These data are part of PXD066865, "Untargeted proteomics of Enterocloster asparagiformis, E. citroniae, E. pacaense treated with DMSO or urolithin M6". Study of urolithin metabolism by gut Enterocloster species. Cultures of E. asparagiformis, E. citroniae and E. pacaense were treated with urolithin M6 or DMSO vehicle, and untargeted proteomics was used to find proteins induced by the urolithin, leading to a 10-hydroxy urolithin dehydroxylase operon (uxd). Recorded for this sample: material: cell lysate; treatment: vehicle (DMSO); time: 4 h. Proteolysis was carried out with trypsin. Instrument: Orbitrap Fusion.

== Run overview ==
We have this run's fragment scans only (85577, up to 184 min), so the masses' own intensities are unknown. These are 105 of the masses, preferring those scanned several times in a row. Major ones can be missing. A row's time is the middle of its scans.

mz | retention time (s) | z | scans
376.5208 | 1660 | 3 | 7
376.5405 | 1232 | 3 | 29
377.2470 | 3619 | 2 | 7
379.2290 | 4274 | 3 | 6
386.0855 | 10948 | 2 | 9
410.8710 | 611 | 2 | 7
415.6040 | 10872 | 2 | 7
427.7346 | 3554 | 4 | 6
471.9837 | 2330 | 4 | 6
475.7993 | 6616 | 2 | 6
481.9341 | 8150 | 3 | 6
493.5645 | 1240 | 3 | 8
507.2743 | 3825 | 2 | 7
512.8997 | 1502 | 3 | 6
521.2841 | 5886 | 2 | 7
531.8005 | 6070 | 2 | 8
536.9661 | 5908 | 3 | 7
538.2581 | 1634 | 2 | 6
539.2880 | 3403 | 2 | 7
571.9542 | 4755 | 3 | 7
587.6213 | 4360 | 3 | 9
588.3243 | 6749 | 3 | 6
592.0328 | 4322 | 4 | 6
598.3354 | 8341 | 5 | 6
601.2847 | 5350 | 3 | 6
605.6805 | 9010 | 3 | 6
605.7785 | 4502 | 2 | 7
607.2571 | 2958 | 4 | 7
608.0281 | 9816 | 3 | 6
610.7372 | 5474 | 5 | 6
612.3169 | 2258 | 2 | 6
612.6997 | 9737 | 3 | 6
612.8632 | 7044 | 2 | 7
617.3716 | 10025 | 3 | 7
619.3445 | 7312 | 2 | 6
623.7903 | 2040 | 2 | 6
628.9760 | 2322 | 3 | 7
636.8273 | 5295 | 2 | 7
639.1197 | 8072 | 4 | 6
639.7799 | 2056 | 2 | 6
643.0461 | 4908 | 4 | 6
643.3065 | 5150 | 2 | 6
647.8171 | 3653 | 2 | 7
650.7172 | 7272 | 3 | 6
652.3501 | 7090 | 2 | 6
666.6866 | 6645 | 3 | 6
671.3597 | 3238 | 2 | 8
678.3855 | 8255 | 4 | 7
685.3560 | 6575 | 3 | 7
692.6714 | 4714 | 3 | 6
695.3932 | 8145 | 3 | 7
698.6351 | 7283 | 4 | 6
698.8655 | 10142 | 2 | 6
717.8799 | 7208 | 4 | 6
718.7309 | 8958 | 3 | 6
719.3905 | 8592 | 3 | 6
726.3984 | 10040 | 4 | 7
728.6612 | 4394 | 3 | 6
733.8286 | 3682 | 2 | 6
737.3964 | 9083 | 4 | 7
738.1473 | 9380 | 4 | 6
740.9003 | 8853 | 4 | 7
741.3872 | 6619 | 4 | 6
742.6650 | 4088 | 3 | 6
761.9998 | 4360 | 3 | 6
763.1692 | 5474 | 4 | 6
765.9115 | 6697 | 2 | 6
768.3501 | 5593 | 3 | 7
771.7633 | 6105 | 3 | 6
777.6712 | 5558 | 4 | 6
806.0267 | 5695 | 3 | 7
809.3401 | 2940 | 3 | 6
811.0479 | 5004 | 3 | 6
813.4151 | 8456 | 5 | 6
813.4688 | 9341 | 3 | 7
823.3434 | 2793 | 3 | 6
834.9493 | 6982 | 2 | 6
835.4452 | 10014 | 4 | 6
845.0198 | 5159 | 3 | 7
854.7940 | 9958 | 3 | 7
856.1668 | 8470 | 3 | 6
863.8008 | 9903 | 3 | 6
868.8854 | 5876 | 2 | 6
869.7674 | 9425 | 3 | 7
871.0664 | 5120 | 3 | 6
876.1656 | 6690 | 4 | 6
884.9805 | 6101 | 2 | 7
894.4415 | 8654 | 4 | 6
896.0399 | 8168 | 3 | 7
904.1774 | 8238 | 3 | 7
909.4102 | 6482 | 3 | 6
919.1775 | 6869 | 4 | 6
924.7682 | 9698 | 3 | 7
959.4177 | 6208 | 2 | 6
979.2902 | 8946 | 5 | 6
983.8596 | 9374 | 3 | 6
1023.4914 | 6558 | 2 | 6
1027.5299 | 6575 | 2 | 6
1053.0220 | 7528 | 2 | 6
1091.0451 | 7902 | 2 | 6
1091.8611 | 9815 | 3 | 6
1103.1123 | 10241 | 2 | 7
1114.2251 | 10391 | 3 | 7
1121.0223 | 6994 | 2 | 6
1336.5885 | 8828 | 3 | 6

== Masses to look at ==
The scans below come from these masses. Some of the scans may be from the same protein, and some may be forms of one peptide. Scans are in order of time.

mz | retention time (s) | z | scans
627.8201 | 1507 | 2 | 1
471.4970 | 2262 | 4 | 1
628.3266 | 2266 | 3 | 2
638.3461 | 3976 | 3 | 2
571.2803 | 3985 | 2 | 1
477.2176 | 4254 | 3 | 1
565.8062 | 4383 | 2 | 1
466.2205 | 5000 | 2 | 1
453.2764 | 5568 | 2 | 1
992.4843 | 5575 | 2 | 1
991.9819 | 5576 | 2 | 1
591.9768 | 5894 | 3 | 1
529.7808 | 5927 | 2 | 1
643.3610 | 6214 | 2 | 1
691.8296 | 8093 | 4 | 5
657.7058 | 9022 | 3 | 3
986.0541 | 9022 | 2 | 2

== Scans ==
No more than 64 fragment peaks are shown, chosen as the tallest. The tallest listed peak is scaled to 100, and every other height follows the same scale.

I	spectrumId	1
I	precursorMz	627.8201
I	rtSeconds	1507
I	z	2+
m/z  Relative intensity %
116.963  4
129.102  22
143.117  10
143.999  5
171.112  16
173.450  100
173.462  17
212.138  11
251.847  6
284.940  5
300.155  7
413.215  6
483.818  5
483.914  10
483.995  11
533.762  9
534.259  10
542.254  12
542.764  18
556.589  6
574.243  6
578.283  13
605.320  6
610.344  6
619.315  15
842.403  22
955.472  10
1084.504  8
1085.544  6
Candidate: VAELNK(+58.01)EHEK [75%]
Source protein: Galactoside ABC transporter permease (WMQ36_28045, A0ABV1DEL7, Enterocloster hominis), if the peptide is right
What each peak is:
- 129.102: y1-H2O
- 143.117: a2
- 171.112: b2
- 300.155: b3
- 413.215: y3
- 533.762: y8-H2O 2+
- 534.259: y8-NH3 2+
- 542.254: y4
- 542.764: y8 2+
- 578.283: y9 2+
- 842.403: y6
- 955.472: y7

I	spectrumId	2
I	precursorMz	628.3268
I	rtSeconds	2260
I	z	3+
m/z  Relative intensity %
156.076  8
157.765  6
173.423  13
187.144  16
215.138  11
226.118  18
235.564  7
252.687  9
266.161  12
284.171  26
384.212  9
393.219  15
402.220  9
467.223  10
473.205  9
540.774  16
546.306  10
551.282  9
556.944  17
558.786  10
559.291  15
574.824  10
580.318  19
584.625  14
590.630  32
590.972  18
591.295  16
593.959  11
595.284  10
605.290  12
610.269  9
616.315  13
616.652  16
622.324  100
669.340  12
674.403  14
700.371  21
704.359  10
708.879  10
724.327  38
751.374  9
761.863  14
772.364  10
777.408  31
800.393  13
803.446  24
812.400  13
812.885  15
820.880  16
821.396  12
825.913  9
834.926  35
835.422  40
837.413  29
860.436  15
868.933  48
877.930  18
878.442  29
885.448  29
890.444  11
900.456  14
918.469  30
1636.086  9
Candidate: LTDHQEIKDEKYVHK [99%]
Source protein: Galactoside ABC transporter permease (WMQ36_28045, A0ABV1DEL7, Enterocloster hominis)
What each peak is:
- 187.144: a2
- 215.138: b2
- 266.161: y2-H2O
- 284.171: y2
- 393.219: y6-H2O 2+
- 402.220: y6 2+
- 467.223: b4
- 540.774: b9 2+
- 546.306: y4
- 580.318: y9 2+
- 590.630: y14 3+
- 595.284: b5
- 605.290: b10 2+
- 622.324: parent-H2O 3+
- 669.340: b11 2+
- 674.403: y5
- 700.371: y11-NH3 2+
- 708.879: y11 2+
- 724.327: b6
- 777.408: y12 2+
- 800.393: b13 2+
- 803.446: y6
- 825.913: y13-H2O 2+
- 834.926: y13 2+
- 835.422: y13 2+ M+1
- 837.413: b7
- 860.436: b14-NH3 2+
- 868.933: b14 2+
- 885.448: y14 2+
- 900.456: y7-H2O
- 918.469: y7

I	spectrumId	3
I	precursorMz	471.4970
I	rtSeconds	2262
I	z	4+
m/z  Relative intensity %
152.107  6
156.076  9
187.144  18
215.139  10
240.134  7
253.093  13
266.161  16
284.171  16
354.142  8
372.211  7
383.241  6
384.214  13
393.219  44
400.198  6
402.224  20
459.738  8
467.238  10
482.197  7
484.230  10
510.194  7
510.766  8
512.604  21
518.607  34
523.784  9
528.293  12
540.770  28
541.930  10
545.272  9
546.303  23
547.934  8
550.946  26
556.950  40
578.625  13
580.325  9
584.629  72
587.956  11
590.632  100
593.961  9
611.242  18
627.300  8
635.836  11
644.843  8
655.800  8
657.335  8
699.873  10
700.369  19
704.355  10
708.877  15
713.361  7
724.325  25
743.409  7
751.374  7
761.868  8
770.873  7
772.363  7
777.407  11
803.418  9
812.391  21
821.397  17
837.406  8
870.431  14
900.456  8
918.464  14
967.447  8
Same neutral mass as scan 2, in a different charge state and at about the same time. Shared peaks include that scan's y2, y4, y6 2+, y7, y9 2+, y11 2+, y12 2+ and y14 3+.
Candidate: LTDHQEIKDEKYVHK [99%]
Source protein: Galactoside ABC transporter permease (WMQ36_28045, A0ABV1DEL7, Enterocloster hominis)
What each peak is:
- 187.144: a2
- 215.139: b2
- 253.093: DH internal
- 266.161: y2-H2O
- 284.171: y2
- 354.142: TDH internal
- 383.241: y3
- 393.219: y6-H2O 2+
- 400.198: YVH internal
- 402.224: y6 2+
- 459.738: y7 2+
- 467.238: parent-NH3 4+
- 482.197: TDHQ internal
- 510.194: DHQE internal
- 518.607: y12 3+
- 523.784: y8 2+
- 528.293: y4-H2O
- 540.770: b9 2+
- 546.303: y4
- 556.950: y13 3+
- 580.325: y9 2+
- 590.632: y14 3+
- 635.836: y10-H2O 2+
- 644.843: y10 2+
- 699.873: y11-H2O 2+
- 700.369: y11-NH3 2+
- 708.877: y11 2+
- 724.325: b6
- 777.407: y12 2+
- 837.406: b7
- 900.456: y7-H2O
- 918.464: y7

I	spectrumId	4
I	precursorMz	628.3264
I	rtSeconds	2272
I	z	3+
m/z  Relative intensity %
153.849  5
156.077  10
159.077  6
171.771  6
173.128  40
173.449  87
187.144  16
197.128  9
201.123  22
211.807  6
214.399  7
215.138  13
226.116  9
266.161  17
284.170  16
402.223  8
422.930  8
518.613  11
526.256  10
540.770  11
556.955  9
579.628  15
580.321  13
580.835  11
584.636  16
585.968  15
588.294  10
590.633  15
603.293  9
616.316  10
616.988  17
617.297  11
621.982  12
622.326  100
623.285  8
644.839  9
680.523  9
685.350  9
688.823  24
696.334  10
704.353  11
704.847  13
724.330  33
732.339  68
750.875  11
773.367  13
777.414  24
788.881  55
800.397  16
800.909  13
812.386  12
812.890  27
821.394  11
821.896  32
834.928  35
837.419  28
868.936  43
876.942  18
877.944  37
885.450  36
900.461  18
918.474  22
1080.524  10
The same precursor as scan 2 and at about the same time. Recurring here: scan 2's y2, y6 2+, y7, y9 2+, y12 2+, y13 2+, y14 2+ and y14 3+.
Candidate: LTDHQEIKDEKYVHK [99%]
Source protein: Galactoside ABC transporter permease (WMQ36_28045, A0ABV1DEL7, Enterocloster hominis)
What each peak is:
- 187.144: a2
- 197.128: b2-H2O
- 215.138: b2
- 266.161: y2-H2O
- 284.170: y2
- 402.223: y6 2+
- 540.770: b9 2+
- 580.321: y9 2+
- 590.633: y14 3+
- 622.326: parent-H2O 3+
- 644.839: y10 2+
- 696.334: a6
- 724.330: b6
- 750.875: b12 2+
- 777.414: y12 2+
- 800.397: b13 2+
- 834.928: y13 2+
- 837.419: b7
- 868.936: b14 2+
- 876.942: y14-NH3 2+
- 885.450: y14 2+
- 900.461: y7-H2O
- 918.474: y7
- 1080.524: b9

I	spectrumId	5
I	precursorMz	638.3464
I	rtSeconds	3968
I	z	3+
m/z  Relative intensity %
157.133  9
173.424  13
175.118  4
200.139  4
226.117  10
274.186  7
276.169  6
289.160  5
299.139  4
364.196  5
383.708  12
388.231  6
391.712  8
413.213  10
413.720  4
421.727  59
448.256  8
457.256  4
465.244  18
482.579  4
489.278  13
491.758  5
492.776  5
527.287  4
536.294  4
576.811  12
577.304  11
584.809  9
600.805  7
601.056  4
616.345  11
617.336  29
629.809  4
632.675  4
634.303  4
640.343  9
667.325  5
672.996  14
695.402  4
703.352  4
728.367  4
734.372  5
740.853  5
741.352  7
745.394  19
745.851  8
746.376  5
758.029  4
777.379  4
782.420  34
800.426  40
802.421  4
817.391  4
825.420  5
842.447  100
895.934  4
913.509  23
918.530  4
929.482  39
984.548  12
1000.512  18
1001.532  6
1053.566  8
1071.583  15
Candidate: AAFKPTPSIASPQQTVNR [99%]
Source protein: Chorismate synthase (aroC, C0DBF0, [Clostridium] asparagiforme)
What each peak is:
- 175.118: y1
- 226.117: PQ internal
- 276.169: FK internal
- 289.160: y2
- 364.196: y6-H2O 2+
- 388.231: y3
- 391.712: b8-H2O 2+
- 413.213: y7-NH3 2+
- 421.727: y7 2+
- 448.256: b9-H2O 2+
- 457.256: b9 2+
- 465.244: y8 2+
- 489.278: y4
- 491.758: y9-H2O 2+
- 492.776: b10 2+
- 527.287: b11-H2O 2+
- 536.294: b11 2+
- 616.345: b6
- 617.336: y5
- 632.675: parent-NH3 3+
- 640.343: b13-NH3 2+
- 728.367: y6-NH3
- 745.394: y6
- 782.420: b8-H2O
- 800.426: b8
- 825.420: y7-NH3
- 842.447: y7
- 913.509: b9
- 929.482: y8
- 984.548: b10
- 1000.512: y9
- 1053.566: b11-H2O
- 1071.583: b11

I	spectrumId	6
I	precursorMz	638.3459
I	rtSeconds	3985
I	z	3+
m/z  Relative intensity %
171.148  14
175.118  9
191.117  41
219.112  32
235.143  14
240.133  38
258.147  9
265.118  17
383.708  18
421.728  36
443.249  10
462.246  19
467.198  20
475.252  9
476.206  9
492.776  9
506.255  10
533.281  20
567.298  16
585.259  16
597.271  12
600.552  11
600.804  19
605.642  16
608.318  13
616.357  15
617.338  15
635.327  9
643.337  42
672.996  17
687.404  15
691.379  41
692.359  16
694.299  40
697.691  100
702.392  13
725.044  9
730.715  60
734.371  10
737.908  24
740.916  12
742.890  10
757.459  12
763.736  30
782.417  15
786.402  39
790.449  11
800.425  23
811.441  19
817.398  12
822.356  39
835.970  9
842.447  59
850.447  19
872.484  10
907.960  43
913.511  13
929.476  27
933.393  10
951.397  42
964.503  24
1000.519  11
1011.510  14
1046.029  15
Same precursor as scan 5 and at about the same time. Recurring here: that scan's b9, b10 2+, y1, y5, y7, y7 2+, y8 and y9.
Candidate: AAFKPTPSIASPQQTVNR [90%]
Source protein: Chorismate synthase (aroC, C0DBF0, [Clostridium] asparagiforme)
What each peak is:
- 175.118: y1
- 258.147: b5 2+
- 421.728: y7 2+
- 492.776: b10 2+
- 616.357: b6
- 617.338: y5
- 782.417: b8-H2O
- 800.425: b8
- 842.447: y7
- 913.511: b9
- 929.476: y8
- 1000.519: y9

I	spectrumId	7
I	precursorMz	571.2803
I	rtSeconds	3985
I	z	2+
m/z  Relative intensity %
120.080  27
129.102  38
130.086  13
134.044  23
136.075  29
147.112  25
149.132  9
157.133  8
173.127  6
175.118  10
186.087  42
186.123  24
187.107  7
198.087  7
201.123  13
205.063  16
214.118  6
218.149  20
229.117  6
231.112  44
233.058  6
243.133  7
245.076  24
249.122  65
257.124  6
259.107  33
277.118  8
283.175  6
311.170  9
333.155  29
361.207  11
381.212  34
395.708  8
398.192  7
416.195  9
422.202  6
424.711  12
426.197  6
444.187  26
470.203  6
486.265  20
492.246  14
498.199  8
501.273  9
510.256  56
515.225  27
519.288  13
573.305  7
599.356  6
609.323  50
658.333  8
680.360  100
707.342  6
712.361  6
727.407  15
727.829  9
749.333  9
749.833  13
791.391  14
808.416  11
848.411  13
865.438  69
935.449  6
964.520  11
Candidate: EFGQAVEYAK [99%]
Source protein: Alcohol dehydrogenase catalytic domain-containing protein (GPL26_11140, A0AA41K5V5, Enterocloster citroniae)
What each peak is:
- 120.080: immonium F
- 129.102: y1-H2O
- 130.086: y1-NH3
- 136.075: immonium Y
- 147.112: y1
- 186.087: GQ internal
- 201.123: y2-NH3
- 218.149: y2
- 229.117: VE internal
- 249.122: a2
- 257.124: GQA internal
- 259.107: b2-H2O
- 277.118: b2
- 333.155: FGQ internal
- 381.212: y3
- 395.708: y7-H2O 2+
- 424.711: y8-NH3 2+
- 444.187: b4-H2O
- 492.246: y4-H2O
- 510.256: y4
- 515.225: b5-H2O
- 609.323: y5
- 680.360: y6
- 791.391: y7-NH3
- 808.416: y7
- 848.411: y8-NH3
- 865.438: y8

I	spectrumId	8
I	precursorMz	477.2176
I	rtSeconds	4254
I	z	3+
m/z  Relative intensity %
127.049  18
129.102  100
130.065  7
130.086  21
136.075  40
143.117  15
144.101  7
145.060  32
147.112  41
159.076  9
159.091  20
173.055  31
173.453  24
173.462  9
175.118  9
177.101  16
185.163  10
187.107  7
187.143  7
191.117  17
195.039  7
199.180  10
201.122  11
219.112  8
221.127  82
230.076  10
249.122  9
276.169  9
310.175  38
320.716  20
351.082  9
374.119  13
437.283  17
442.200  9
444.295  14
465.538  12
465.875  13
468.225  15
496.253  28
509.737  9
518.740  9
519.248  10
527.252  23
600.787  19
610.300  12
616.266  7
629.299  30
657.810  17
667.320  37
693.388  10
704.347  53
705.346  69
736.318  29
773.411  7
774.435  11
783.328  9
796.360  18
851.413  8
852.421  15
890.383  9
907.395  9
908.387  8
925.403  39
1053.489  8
Candidate: DGGFKEEGNWYK [99%]
Source protein: PHP domain protein (CLOSTASPAR_00533, C0CU84, [Clostridium] asparagiforme)
What each peak is:
- 129.102: y1-H2O
- 130.086: y1-NH3
- 136.075: immonium Y
- 145.060: a2
- 147.112: y1
- 159.091: immonium W
- 173.055: b2
- 230.076: b3
- 310.175: y2
- 496.253: y3
- 518.740: y8-NH3 2+
- 527.252: y8 2+
- 600.787: y9 2+
- 610.300: y4
- 616.266: b6-H2O
- 629.299: y10 2+
- 657.810: y11 2+
- 667.320: y5
- 796.360: y6
- 907.395: y7-H2O
- 908.387: y7-NH3
- 925.403: y7
- 1053.489: y8

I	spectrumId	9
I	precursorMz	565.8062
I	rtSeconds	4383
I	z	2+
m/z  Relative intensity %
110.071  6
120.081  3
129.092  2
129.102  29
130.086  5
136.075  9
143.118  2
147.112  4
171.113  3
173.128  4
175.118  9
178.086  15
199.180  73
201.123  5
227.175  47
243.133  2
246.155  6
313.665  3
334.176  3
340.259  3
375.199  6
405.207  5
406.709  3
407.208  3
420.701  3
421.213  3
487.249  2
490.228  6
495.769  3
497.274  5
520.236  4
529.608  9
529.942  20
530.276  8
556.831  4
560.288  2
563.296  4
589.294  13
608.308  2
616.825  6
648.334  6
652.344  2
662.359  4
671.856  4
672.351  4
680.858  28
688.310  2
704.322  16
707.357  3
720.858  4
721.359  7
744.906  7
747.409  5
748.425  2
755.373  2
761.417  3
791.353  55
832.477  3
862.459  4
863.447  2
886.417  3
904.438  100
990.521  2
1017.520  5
Candidate: IIISDVDEAR [99%]
Source protein: Alcohol dehydrogenase catalytic domain-containing protein (GPL26_11140, A0AA41K5V5, Enterocloster citroniae)
What each peak is:
- 173.128: IS-CO internal
- 175.118: y1
- 199.180: a2
- 201.123: IS internal
- 227.175: b2
- 246.155: y2
- 340.259: b3
- 375.199: y3
- 490.228: y4
- 589.294: y5
- 704.322: y6
- 791.353: y7
- 904.438: y8
- 1017.520: y9

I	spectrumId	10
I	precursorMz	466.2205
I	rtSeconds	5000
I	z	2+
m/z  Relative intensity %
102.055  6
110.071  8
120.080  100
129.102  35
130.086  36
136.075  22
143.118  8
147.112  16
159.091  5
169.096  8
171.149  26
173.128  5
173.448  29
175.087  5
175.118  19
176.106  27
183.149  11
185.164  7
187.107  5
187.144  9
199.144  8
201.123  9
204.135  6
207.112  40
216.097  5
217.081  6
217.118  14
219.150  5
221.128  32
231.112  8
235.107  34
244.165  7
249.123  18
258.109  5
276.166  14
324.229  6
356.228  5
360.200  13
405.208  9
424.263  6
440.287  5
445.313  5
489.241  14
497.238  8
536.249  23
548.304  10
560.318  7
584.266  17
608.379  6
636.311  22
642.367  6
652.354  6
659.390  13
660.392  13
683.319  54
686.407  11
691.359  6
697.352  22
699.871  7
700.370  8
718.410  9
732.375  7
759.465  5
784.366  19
Candidate: FTFMETR [95%]
Source protein: Galactoside ABC transporter permease (WMQ36_28045, A0ABV1DEL7, Enterocloster hominis)
What each peak is:
- 102.055: immonium E
- 120.080: immonium F
- 175.118: y1
- 221.128: a2
- 231.112: b2-H2O
- 249.123: b2
- 276.166: y2
- 405.208: y3
- 536.249: y4
- 683.319: y5
- 784.366: y6

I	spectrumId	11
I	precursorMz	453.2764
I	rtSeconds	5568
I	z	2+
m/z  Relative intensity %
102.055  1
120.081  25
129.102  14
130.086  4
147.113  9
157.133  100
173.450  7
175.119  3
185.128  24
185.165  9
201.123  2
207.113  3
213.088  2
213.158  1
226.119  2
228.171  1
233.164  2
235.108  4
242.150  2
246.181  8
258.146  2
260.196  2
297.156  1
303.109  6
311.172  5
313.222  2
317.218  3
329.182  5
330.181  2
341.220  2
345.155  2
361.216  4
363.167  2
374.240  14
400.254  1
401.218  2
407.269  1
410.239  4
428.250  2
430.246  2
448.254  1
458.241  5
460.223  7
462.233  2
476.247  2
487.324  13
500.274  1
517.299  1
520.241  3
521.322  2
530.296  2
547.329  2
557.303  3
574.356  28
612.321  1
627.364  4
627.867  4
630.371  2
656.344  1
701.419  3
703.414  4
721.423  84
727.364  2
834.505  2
Candidate: AIFSIGAVK [99%]
Source protein: Chorismate synthase (aroC, C0DBF0, [Clostridium] asparagiforme)
What each peak is:
- 120.081: immonium F
- 129.102: y1-H2O
- 130.086: y1-NH3
- 147.113: y1
- 157.133: a2
- 185.128: b2
- 201.123: SI internal
- 207.113: FS-CO internal
- 228.171: y2-H2O
- 235.108: FS internal
- 242.150: IGA internal
- 246.181: y2
- 258.146: SIG internal
- 317.218: y3
- 329.182: SIGA internal
- 341.220: IGAV internal
- 361.216: y7 2+
- 374.240: y4
- 401.218: b4-H2O
- 487.324: y5
- 574.356: y6
- 703.414: y7-H2O
- 721.423: y7
- 834.505: y8

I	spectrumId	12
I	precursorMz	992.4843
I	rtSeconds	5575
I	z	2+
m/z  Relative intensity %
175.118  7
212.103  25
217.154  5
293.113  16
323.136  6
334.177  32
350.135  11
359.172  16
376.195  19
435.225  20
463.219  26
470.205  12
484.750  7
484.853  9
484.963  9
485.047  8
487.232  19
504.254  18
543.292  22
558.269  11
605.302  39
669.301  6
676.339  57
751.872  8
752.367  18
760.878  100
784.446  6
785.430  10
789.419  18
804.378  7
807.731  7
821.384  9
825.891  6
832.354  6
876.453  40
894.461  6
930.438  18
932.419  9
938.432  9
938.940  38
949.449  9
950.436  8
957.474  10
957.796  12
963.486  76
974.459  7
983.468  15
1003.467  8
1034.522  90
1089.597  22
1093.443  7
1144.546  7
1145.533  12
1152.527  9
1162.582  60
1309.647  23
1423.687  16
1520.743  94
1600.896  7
Candidate: LGYEPNFQASSLATQNSR as its M+1 isotope [99%]
Source protein: DNA-binding LacI/PurR family transcriptional regulator (ABID13_004157, A0A3E2VQ51, Enterocloster citroniae)
What each peak is:
- 175.118: y1
- 212.103: PN internal
- 293.113: YE internal
- 334.177: b3
- 350.135: GYE internal
- 359.172: y3-NH3
- 376.195: y3
- 435.225: a4
- 463.219: b4
- 487.232: y4-NH3
- 504.254: y4
- 558.269: PNFQA internal
- 605.302: y5
- 676.339: y6
- 751.872: y14-H2O 2+
- 752.367: y14-NH3 2+
- 760.878: y14 2+
- 789.419: y7
- 821.384: b7
- 876.453: y8
- 932.419: b8-NH3
- 949.449: b8
- 963.486: y9
- 983.468: parent-NH3 2+
- 1034.522: y10
- 1162.582: y11
- 1309.647: y12
- 1423.687: y13
- 1520.743: y14

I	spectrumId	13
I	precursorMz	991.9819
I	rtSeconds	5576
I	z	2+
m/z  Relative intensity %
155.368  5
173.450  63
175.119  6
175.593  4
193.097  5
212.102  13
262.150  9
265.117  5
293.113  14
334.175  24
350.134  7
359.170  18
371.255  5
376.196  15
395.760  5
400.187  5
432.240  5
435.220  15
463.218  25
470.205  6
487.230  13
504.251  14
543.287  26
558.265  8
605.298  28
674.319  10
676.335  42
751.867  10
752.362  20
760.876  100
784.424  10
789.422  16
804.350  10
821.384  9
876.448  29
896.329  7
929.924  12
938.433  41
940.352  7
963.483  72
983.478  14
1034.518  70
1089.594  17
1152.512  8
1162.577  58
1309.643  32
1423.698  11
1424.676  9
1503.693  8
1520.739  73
Candidate: LGYEPNFQASSLATQNSR [99%]
Source protein: DNA-binding LacI/PurR family transcriptional regulator (ABID13_004157, A0A3E2VQ51, Enterocloster citroniae)
What each peak is:
- 175.119: y1
- 212.102: PN internal
- 262.150: y2
- 265.117: YE-CO internal
- 293.113: YE internal
- 334.175: b3
- 350.134: GYE internal
- 359.170: y3-NH3
- 376.196: y3
- 435.220: a4
- 463.218: b4
- 487.230: y4-NH3
- 504.251: y4
- 558.265: PNFQA internal
- 605.298: y5
- 674.319: b6
- 676.335: y6
- 751.867: y14-H2O 2+
- 752.362: y14-NH3 2+
- 760.876: y14 2+
- 789.422: y7
- 804.350: b7-NH3
- 821.384: b7
- 876.448: y8
- 963.483: y9
- 1034.518: y10
- 1162.577: y11
- 1309.643: y12
- 1423.698: y13
- 1520.739: y14

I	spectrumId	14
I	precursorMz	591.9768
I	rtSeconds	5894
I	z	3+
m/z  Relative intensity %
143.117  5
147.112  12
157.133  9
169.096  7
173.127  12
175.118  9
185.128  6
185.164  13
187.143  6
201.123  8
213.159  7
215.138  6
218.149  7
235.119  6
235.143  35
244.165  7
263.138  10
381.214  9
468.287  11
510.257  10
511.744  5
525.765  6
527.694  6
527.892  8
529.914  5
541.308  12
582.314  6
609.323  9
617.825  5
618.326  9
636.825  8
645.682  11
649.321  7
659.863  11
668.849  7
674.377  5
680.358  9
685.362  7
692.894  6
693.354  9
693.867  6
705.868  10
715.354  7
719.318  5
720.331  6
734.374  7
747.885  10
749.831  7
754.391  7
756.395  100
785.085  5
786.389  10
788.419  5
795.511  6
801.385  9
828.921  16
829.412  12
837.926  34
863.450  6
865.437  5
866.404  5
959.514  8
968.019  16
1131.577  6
Compared with scan 7, the neutral mass is about 632.36 Da heavier. The peaks in common include that scan's y1, y2, y3, y4, y5, y6 and y8.
Candidate: VYTLREFGQAVEYAK [99%]
Source protein: Alcohol dehydrogenase catalytic domain-containing protein (GPL26_11140, A0AA41K5V5, Enterocloster citroniae)
What each peak is:
- 147.112: y1
- 187.143: TL-CO internal
- 201.123: y2-NH3
- 215.138: TL internal
- 218.149: y2
- 235.143: a2
- 263.138: b2
- 381.214: y3
- 510.257: y4
- 609.323: y5
- 649.321: y11 2+
- 680.358: y6
- 705.868: y12 2+
- 747.885: y13-NH3 2+
- 756.395: y13 2+
- 828.921: y14-H2O 2+
- 829.412: y14-NH3 2+
- 837.926: y14 2+
- 865.437: y8

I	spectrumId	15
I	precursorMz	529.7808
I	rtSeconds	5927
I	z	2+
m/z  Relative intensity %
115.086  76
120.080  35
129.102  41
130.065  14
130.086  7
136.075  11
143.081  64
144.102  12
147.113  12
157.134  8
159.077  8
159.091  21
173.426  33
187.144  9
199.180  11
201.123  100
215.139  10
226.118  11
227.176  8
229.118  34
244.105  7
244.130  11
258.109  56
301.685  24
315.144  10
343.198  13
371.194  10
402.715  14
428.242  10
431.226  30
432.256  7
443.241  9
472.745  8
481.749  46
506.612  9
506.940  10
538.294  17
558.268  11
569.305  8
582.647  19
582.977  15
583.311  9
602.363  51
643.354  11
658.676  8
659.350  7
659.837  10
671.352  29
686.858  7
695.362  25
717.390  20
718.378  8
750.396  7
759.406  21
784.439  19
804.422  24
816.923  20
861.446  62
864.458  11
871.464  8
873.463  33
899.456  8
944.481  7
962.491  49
Candidate: unidentified

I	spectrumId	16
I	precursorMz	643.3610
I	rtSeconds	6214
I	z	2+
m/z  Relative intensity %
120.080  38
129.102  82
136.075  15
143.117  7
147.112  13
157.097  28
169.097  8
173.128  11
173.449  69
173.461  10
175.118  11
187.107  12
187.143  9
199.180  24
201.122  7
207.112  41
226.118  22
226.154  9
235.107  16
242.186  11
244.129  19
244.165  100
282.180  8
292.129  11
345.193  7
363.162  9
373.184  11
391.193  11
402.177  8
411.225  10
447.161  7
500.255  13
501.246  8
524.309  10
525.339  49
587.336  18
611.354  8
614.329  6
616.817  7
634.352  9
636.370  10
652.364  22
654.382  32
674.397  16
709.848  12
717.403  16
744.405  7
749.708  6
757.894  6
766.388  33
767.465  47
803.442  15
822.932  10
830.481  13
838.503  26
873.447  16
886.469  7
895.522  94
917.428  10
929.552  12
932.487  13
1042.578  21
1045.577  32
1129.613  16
Candidate: GVSFGAIEPAIPK [99%]
Source protein: Galactoside ABC transporter permease (WMQ36_28045, A0ABV1DEL7, Enterocloster hominis)
What each peak is:
- 120.080: immonium F
- 129.102: a2
- 147.112: y1
- 157.097: b2
- 169.097: PA internal
- 187.107: VS internal
- 207.112: SF-CO internal
- 226.118: b3-H2O
- 226.154: y2-H2O
- 235.107: SF internal
- 244.129: b3
- 244.165: y2
- 282.180: PAI internal
- 292.129: SFG internal
- 373.184: b4-H2O
- 391.193: b4
- 411.225: AIEP internal
- 501.246: b6-H2O
- 525.339: y5
- 614.329: b7-H2O
- 634.352: parent-H2O 2+
- 636.370: y6-H2O
- 654.382: y6
- 767.465: y7
- 838.503: y8
- 895.522: y9
- 1042.578: y10
- 1129.613: y11

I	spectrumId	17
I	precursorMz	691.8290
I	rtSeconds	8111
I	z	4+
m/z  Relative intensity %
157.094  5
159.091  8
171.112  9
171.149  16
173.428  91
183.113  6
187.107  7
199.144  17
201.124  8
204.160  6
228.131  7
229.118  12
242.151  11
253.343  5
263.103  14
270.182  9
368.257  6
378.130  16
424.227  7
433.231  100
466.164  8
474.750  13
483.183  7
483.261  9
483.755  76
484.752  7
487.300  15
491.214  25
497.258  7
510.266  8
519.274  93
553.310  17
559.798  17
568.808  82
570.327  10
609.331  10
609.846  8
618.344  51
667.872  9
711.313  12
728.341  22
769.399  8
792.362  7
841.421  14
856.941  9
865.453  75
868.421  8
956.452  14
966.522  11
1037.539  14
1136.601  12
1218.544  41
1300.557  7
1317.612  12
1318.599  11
Candidate: not identified

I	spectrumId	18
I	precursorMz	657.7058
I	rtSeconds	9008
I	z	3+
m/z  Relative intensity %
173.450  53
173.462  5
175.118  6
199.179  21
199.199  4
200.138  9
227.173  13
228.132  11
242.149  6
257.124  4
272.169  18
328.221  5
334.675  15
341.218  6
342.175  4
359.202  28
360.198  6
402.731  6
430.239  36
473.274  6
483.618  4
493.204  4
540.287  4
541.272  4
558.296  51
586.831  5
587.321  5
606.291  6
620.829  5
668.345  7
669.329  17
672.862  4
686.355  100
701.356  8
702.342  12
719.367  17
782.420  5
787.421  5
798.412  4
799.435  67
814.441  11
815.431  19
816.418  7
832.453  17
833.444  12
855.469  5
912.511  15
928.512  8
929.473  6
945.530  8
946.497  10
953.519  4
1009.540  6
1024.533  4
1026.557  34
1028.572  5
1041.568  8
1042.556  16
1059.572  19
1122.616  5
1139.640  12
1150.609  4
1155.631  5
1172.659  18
Candidate: LLTYNNILNILQQASPR [99%]
Source protein: Galactoside ABC transporter permease (WMQ36_28045, A0ABV1DEL7, Enterocloster hominis)
What each peak is:
- 175.118: y1
- 199.179: a2
- 200.138: NI-CO internal
- 227.173: b2
- 228.132: NI internal
- 242.149: LQ internal
- 257.124: QQ internal
- 272.169: y2
- 328.221: b3
- 334.675: y6-H2O 2+
- 341.218: NIL internal
- 342.175: y3-NH3
- 359.202: y3
- 430.239: y4
- 473.274: b4-H2O
- 493.204: TYNN internal
- 540.287: y5-H2O
- 541.272: y5-NH3
- 558.296: y5
- 587.321: b5-H2O
- 668.345: y6-H2O
- 669.329: y6-NH3
- 686.355: y6
- 701.356: b6-H2O
- 702.342: b6-NH3
- 719.367: b6
- 782.420: y7-NH3
- 799.435: y7
- 814.441: b7-H2O
- 815.431: b7-NH3
- 832.453: b7
- 912.511: y8
- 928.512: b8-NH3
- 945.530: b8
- 1009.540: y9-NH3
- 1026.557: y9
- 1041.568: b9-H2O
- 1042.556: b9-NH3
- 1059.572: b9
- 1122.616: y10-NH3
- 1139.640: y10
- 1155.631: b10-NH3
- 1172.659: b10

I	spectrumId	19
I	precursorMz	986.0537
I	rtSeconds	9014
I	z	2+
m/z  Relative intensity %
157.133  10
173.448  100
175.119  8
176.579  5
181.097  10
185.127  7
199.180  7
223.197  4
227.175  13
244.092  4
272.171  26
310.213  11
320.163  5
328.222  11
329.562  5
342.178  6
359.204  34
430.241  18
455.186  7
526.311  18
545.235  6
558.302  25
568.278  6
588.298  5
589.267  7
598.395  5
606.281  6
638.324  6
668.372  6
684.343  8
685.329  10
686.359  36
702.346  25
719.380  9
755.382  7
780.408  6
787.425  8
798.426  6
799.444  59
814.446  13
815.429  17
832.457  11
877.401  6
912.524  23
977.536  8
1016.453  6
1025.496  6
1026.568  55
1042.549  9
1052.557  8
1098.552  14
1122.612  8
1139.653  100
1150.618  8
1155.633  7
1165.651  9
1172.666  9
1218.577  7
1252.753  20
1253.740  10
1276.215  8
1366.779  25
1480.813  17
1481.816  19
The same neutral mass as scan 18, in a different charge state and at about the same time. Shared peaks include scan 18's y3, y4, y5, y6, y7, y8, y9 and y10.
Candidate: LLTYNNILNILQQASPR [99%]
Source protein: Galactoside ABC transporter permease (WMQ36_28045, A0ABV1DEL7, Enterocloster hominis)
What each peak is:
- 175.119: y1
- 199.180: a2
- 227.175: b2
- 272.171: y2
- 310.213: b3-H2O
- 328.222: b3
- 342.178: y3-NH3
- 359.204: y3
- 430.241: y4
- 558.302: y5
- 588.298: b5-NH3
- 686.359: y6
- 702.346: b6-NH3
- 719.380: b6
- 799.444: y7
- 814.446: b7-H2O
- 815.429: b7-NH3
- 832.457: b7
- 912.524: y8
- 977.536: parent-NH3 2+
- 1026.568: y9
- 1042.549: b9-NH3
- 1122.612: y10-NH3
- 1139.653: y10
- 1155.633: b10-NH3
- 1172.666: b10
- 1252.753: y11
- 1366.779: y12
- 1480.813: y13
- 1481.816: y13 M+1

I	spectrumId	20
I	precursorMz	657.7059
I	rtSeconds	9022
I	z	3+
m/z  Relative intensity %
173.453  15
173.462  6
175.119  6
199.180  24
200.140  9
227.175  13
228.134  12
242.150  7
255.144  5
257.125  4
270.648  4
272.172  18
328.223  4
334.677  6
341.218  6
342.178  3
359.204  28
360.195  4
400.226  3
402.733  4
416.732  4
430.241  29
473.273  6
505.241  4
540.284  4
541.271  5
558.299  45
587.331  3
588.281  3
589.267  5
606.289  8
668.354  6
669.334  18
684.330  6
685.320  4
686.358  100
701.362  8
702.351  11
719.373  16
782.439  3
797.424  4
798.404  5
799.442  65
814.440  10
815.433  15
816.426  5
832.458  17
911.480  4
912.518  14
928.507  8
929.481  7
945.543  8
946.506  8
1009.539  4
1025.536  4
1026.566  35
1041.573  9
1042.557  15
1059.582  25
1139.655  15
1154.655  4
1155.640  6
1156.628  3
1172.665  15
The same precursor as scan 18 and at about the same time. Recurring here: that scan's y3, y4, y5, y6, y7, y8, y9 and y10.
Candidate: LLTYNNILNILQQASPR [99%]
Source protein: Galactoside ABC transporter permease (WMQ36_28045, A0ABV1DEL7, Enterocloster hominis)
What each peak is:
- 175.119: y1
- 199.180: a2
- 200.140: NI-CO internal
- 227.175: b2
- 228.134: NI internal
- 242.150: LQ internal
- 255.144: y2-NH3
- 257.125: QQ internal
- 270.648: y5-H2O 2+
- 272.172: y2
- 328.223: b3
- 334.677: y6-H2O 2+
- 341.218: NIL internal
- 342.178: y3-NH3
- 359.204: y3
- 400.226: y7 2+
- 430.241: y4
- 473.273: b4-H2O
- 505.241: YNNI internal
- 540.284: y5-H2O
- 541.271: y5-NH3
- 558.299: y5
- 668.354: y6-H2O
- 669.334: y6-NH3
- 686.358: y6
- 701.362: b6-H2O
- 702.351: b6-NH3
- 719.373: b6
- 799.442: y7
- 814.440: b7-H2O
- 815.433: b7-NH3
- 832.458: b7
- 912.518: y8
- 928.507: b8-NH3
- 945.543: b8
- 1009.539: y9-NH3
- 1026.566: y9
- 1041.573: b9-H2O
- 1042.557: b9-NH3
- 1059.582: b9
- 1139.655: y10
- 1154.655: b10-H2O
- 1155.640: b10-NH3
- 1172.665: b10

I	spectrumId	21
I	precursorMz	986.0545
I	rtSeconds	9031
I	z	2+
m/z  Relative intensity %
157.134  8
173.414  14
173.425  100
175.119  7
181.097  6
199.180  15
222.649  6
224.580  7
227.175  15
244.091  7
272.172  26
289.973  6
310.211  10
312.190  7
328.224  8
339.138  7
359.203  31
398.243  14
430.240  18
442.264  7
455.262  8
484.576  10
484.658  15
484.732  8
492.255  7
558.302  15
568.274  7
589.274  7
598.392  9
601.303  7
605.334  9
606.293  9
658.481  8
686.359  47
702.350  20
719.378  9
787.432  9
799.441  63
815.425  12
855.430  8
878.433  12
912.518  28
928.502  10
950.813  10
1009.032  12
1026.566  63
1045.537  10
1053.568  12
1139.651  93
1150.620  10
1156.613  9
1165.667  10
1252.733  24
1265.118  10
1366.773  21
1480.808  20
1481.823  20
The same neutral mass as scan 18, in a different charge state and at about the same time. Shared peaks include that scan's y3, y4, y5, y6, y7, y8, y9 and y10.
Candidate: LLTYNNILNILQQASPR [99%]
Source protein: Galactoside ABC transporter permease (WMQ36_28045, A0ABV1DEL7, Enterocloster hominis)
What each peak is:
- 175.119: y1
- 199.180: a2
- 227.175: b2
- 272.172: y2
- 310.211: b3-H2O
- 328.224: b3
- 359.203: y3
- 430.240: y4
- 455.262: NNIL internal
- 558.302: y5
- 605.334: b5
- 686.359: y6
- 702.350: b6-NH3
- 719.378: b6
- 799.441: y7
- 815.425: b7-NH3
- 912.518: y8
- 928.502: b8-NH3
- 1026.566: y9
- 1139.651: y10
- 1252.733: y11
- 1366.773: y12
- 1480.808: y13
- 1481.823: y13 M+1

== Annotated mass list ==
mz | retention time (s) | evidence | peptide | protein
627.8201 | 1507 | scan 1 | VAELNK(+58.01)EHEK (uncertain) | Galactoside ABC transporter permease (A0ABV1DEL7), if the peptide is right
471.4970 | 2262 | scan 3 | LTDHQEIKDEKYVHK | Galactoside ABC transporter permease (A0ABV1DEL7)
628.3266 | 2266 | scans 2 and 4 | LTDHQEIKDEKYVHK | Galactoside ABC transporter permease (A0ABV1DEL7)
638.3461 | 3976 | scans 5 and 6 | AAFKPTPSIASPQQTVNR | aroC
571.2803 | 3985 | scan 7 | EFGQAVEYAK | Alcohol dehydrogenase catalytic domain-containing protein (A0AA41K5V5)
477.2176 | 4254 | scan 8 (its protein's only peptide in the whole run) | DGGFKEEGNWYK | PHP domain protein (C0CU84) (rests on one peptide)
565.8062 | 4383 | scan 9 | IIISDVDEAR | Alcohol dehydrogenase catalytic domain-containing protein (A0AA41K5V5)
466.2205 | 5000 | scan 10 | FTFMETR | Galactoside ABC transporter permease (A0ABV1DEL7)
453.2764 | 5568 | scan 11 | AIFSIGAVK | aroC
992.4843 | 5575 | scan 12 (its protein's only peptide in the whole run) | LGYEPNFQASSLATQNSR as its M+1 isotope | DNA-binding LacI/PurR family transcriptional regulator (A0A3E2VQ51) (rests on one peptide)
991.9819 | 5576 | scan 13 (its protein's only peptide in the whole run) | LGYEPNFQASSLATQNSR | DNA-binding LacI/PurR family transcriptional regulator (A0A3E2VQ51) (rests on one peptide)
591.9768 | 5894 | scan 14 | VYTLREFGQAVEYAK | Alcohol dehydrogenase catalytic domain-containing protein (A0AA41K5V5)
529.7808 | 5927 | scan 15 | unlabelled | -
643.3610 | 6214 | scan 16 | GVSFGAIEPAIPK | Galactoside ABC transporter permease (A0ABV1DEL7)
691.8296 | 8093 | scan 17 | unlabelled | -
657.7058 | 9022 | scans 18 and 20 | LLTYNNILNILQQASPR | Galactoside ABC transporter permease (A0ABV1DEL7)
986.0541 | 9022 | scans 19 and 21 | LLTYNNILNILQQASPR | Galactoside ABC transporter permease (A0ABV1DEL7)

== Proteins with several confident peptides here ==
- Scans 2, 3, 4, 10, 16, 18, 19, 20 and 21: 4 peptides of Galactoside ABC transporter permease (WMQ36_28045, A0ABV1DEL7, Enterocloster hominis). These scans cover residues 145-159, 199-205, 250-266 and 376-388 of its 551 residues. Scan 1 may belong here too.
- Scans 5, 6 and 11: 2 peptides of Chorismate synthase (aroC, C0DBF0, [Clostridium] asparagiforme). These scans cover residues 234-242 and 295-312 of its 368 residues.
- Scans 7, 9 and 14: 3 peptides of Alcohol dehydrogenase catalytic domain-containing protein (GPL26_11140, A0AA41K5V5, Enterocloster citroniae). These scans cover residues 188-197 and 284-298 of its 339 residues.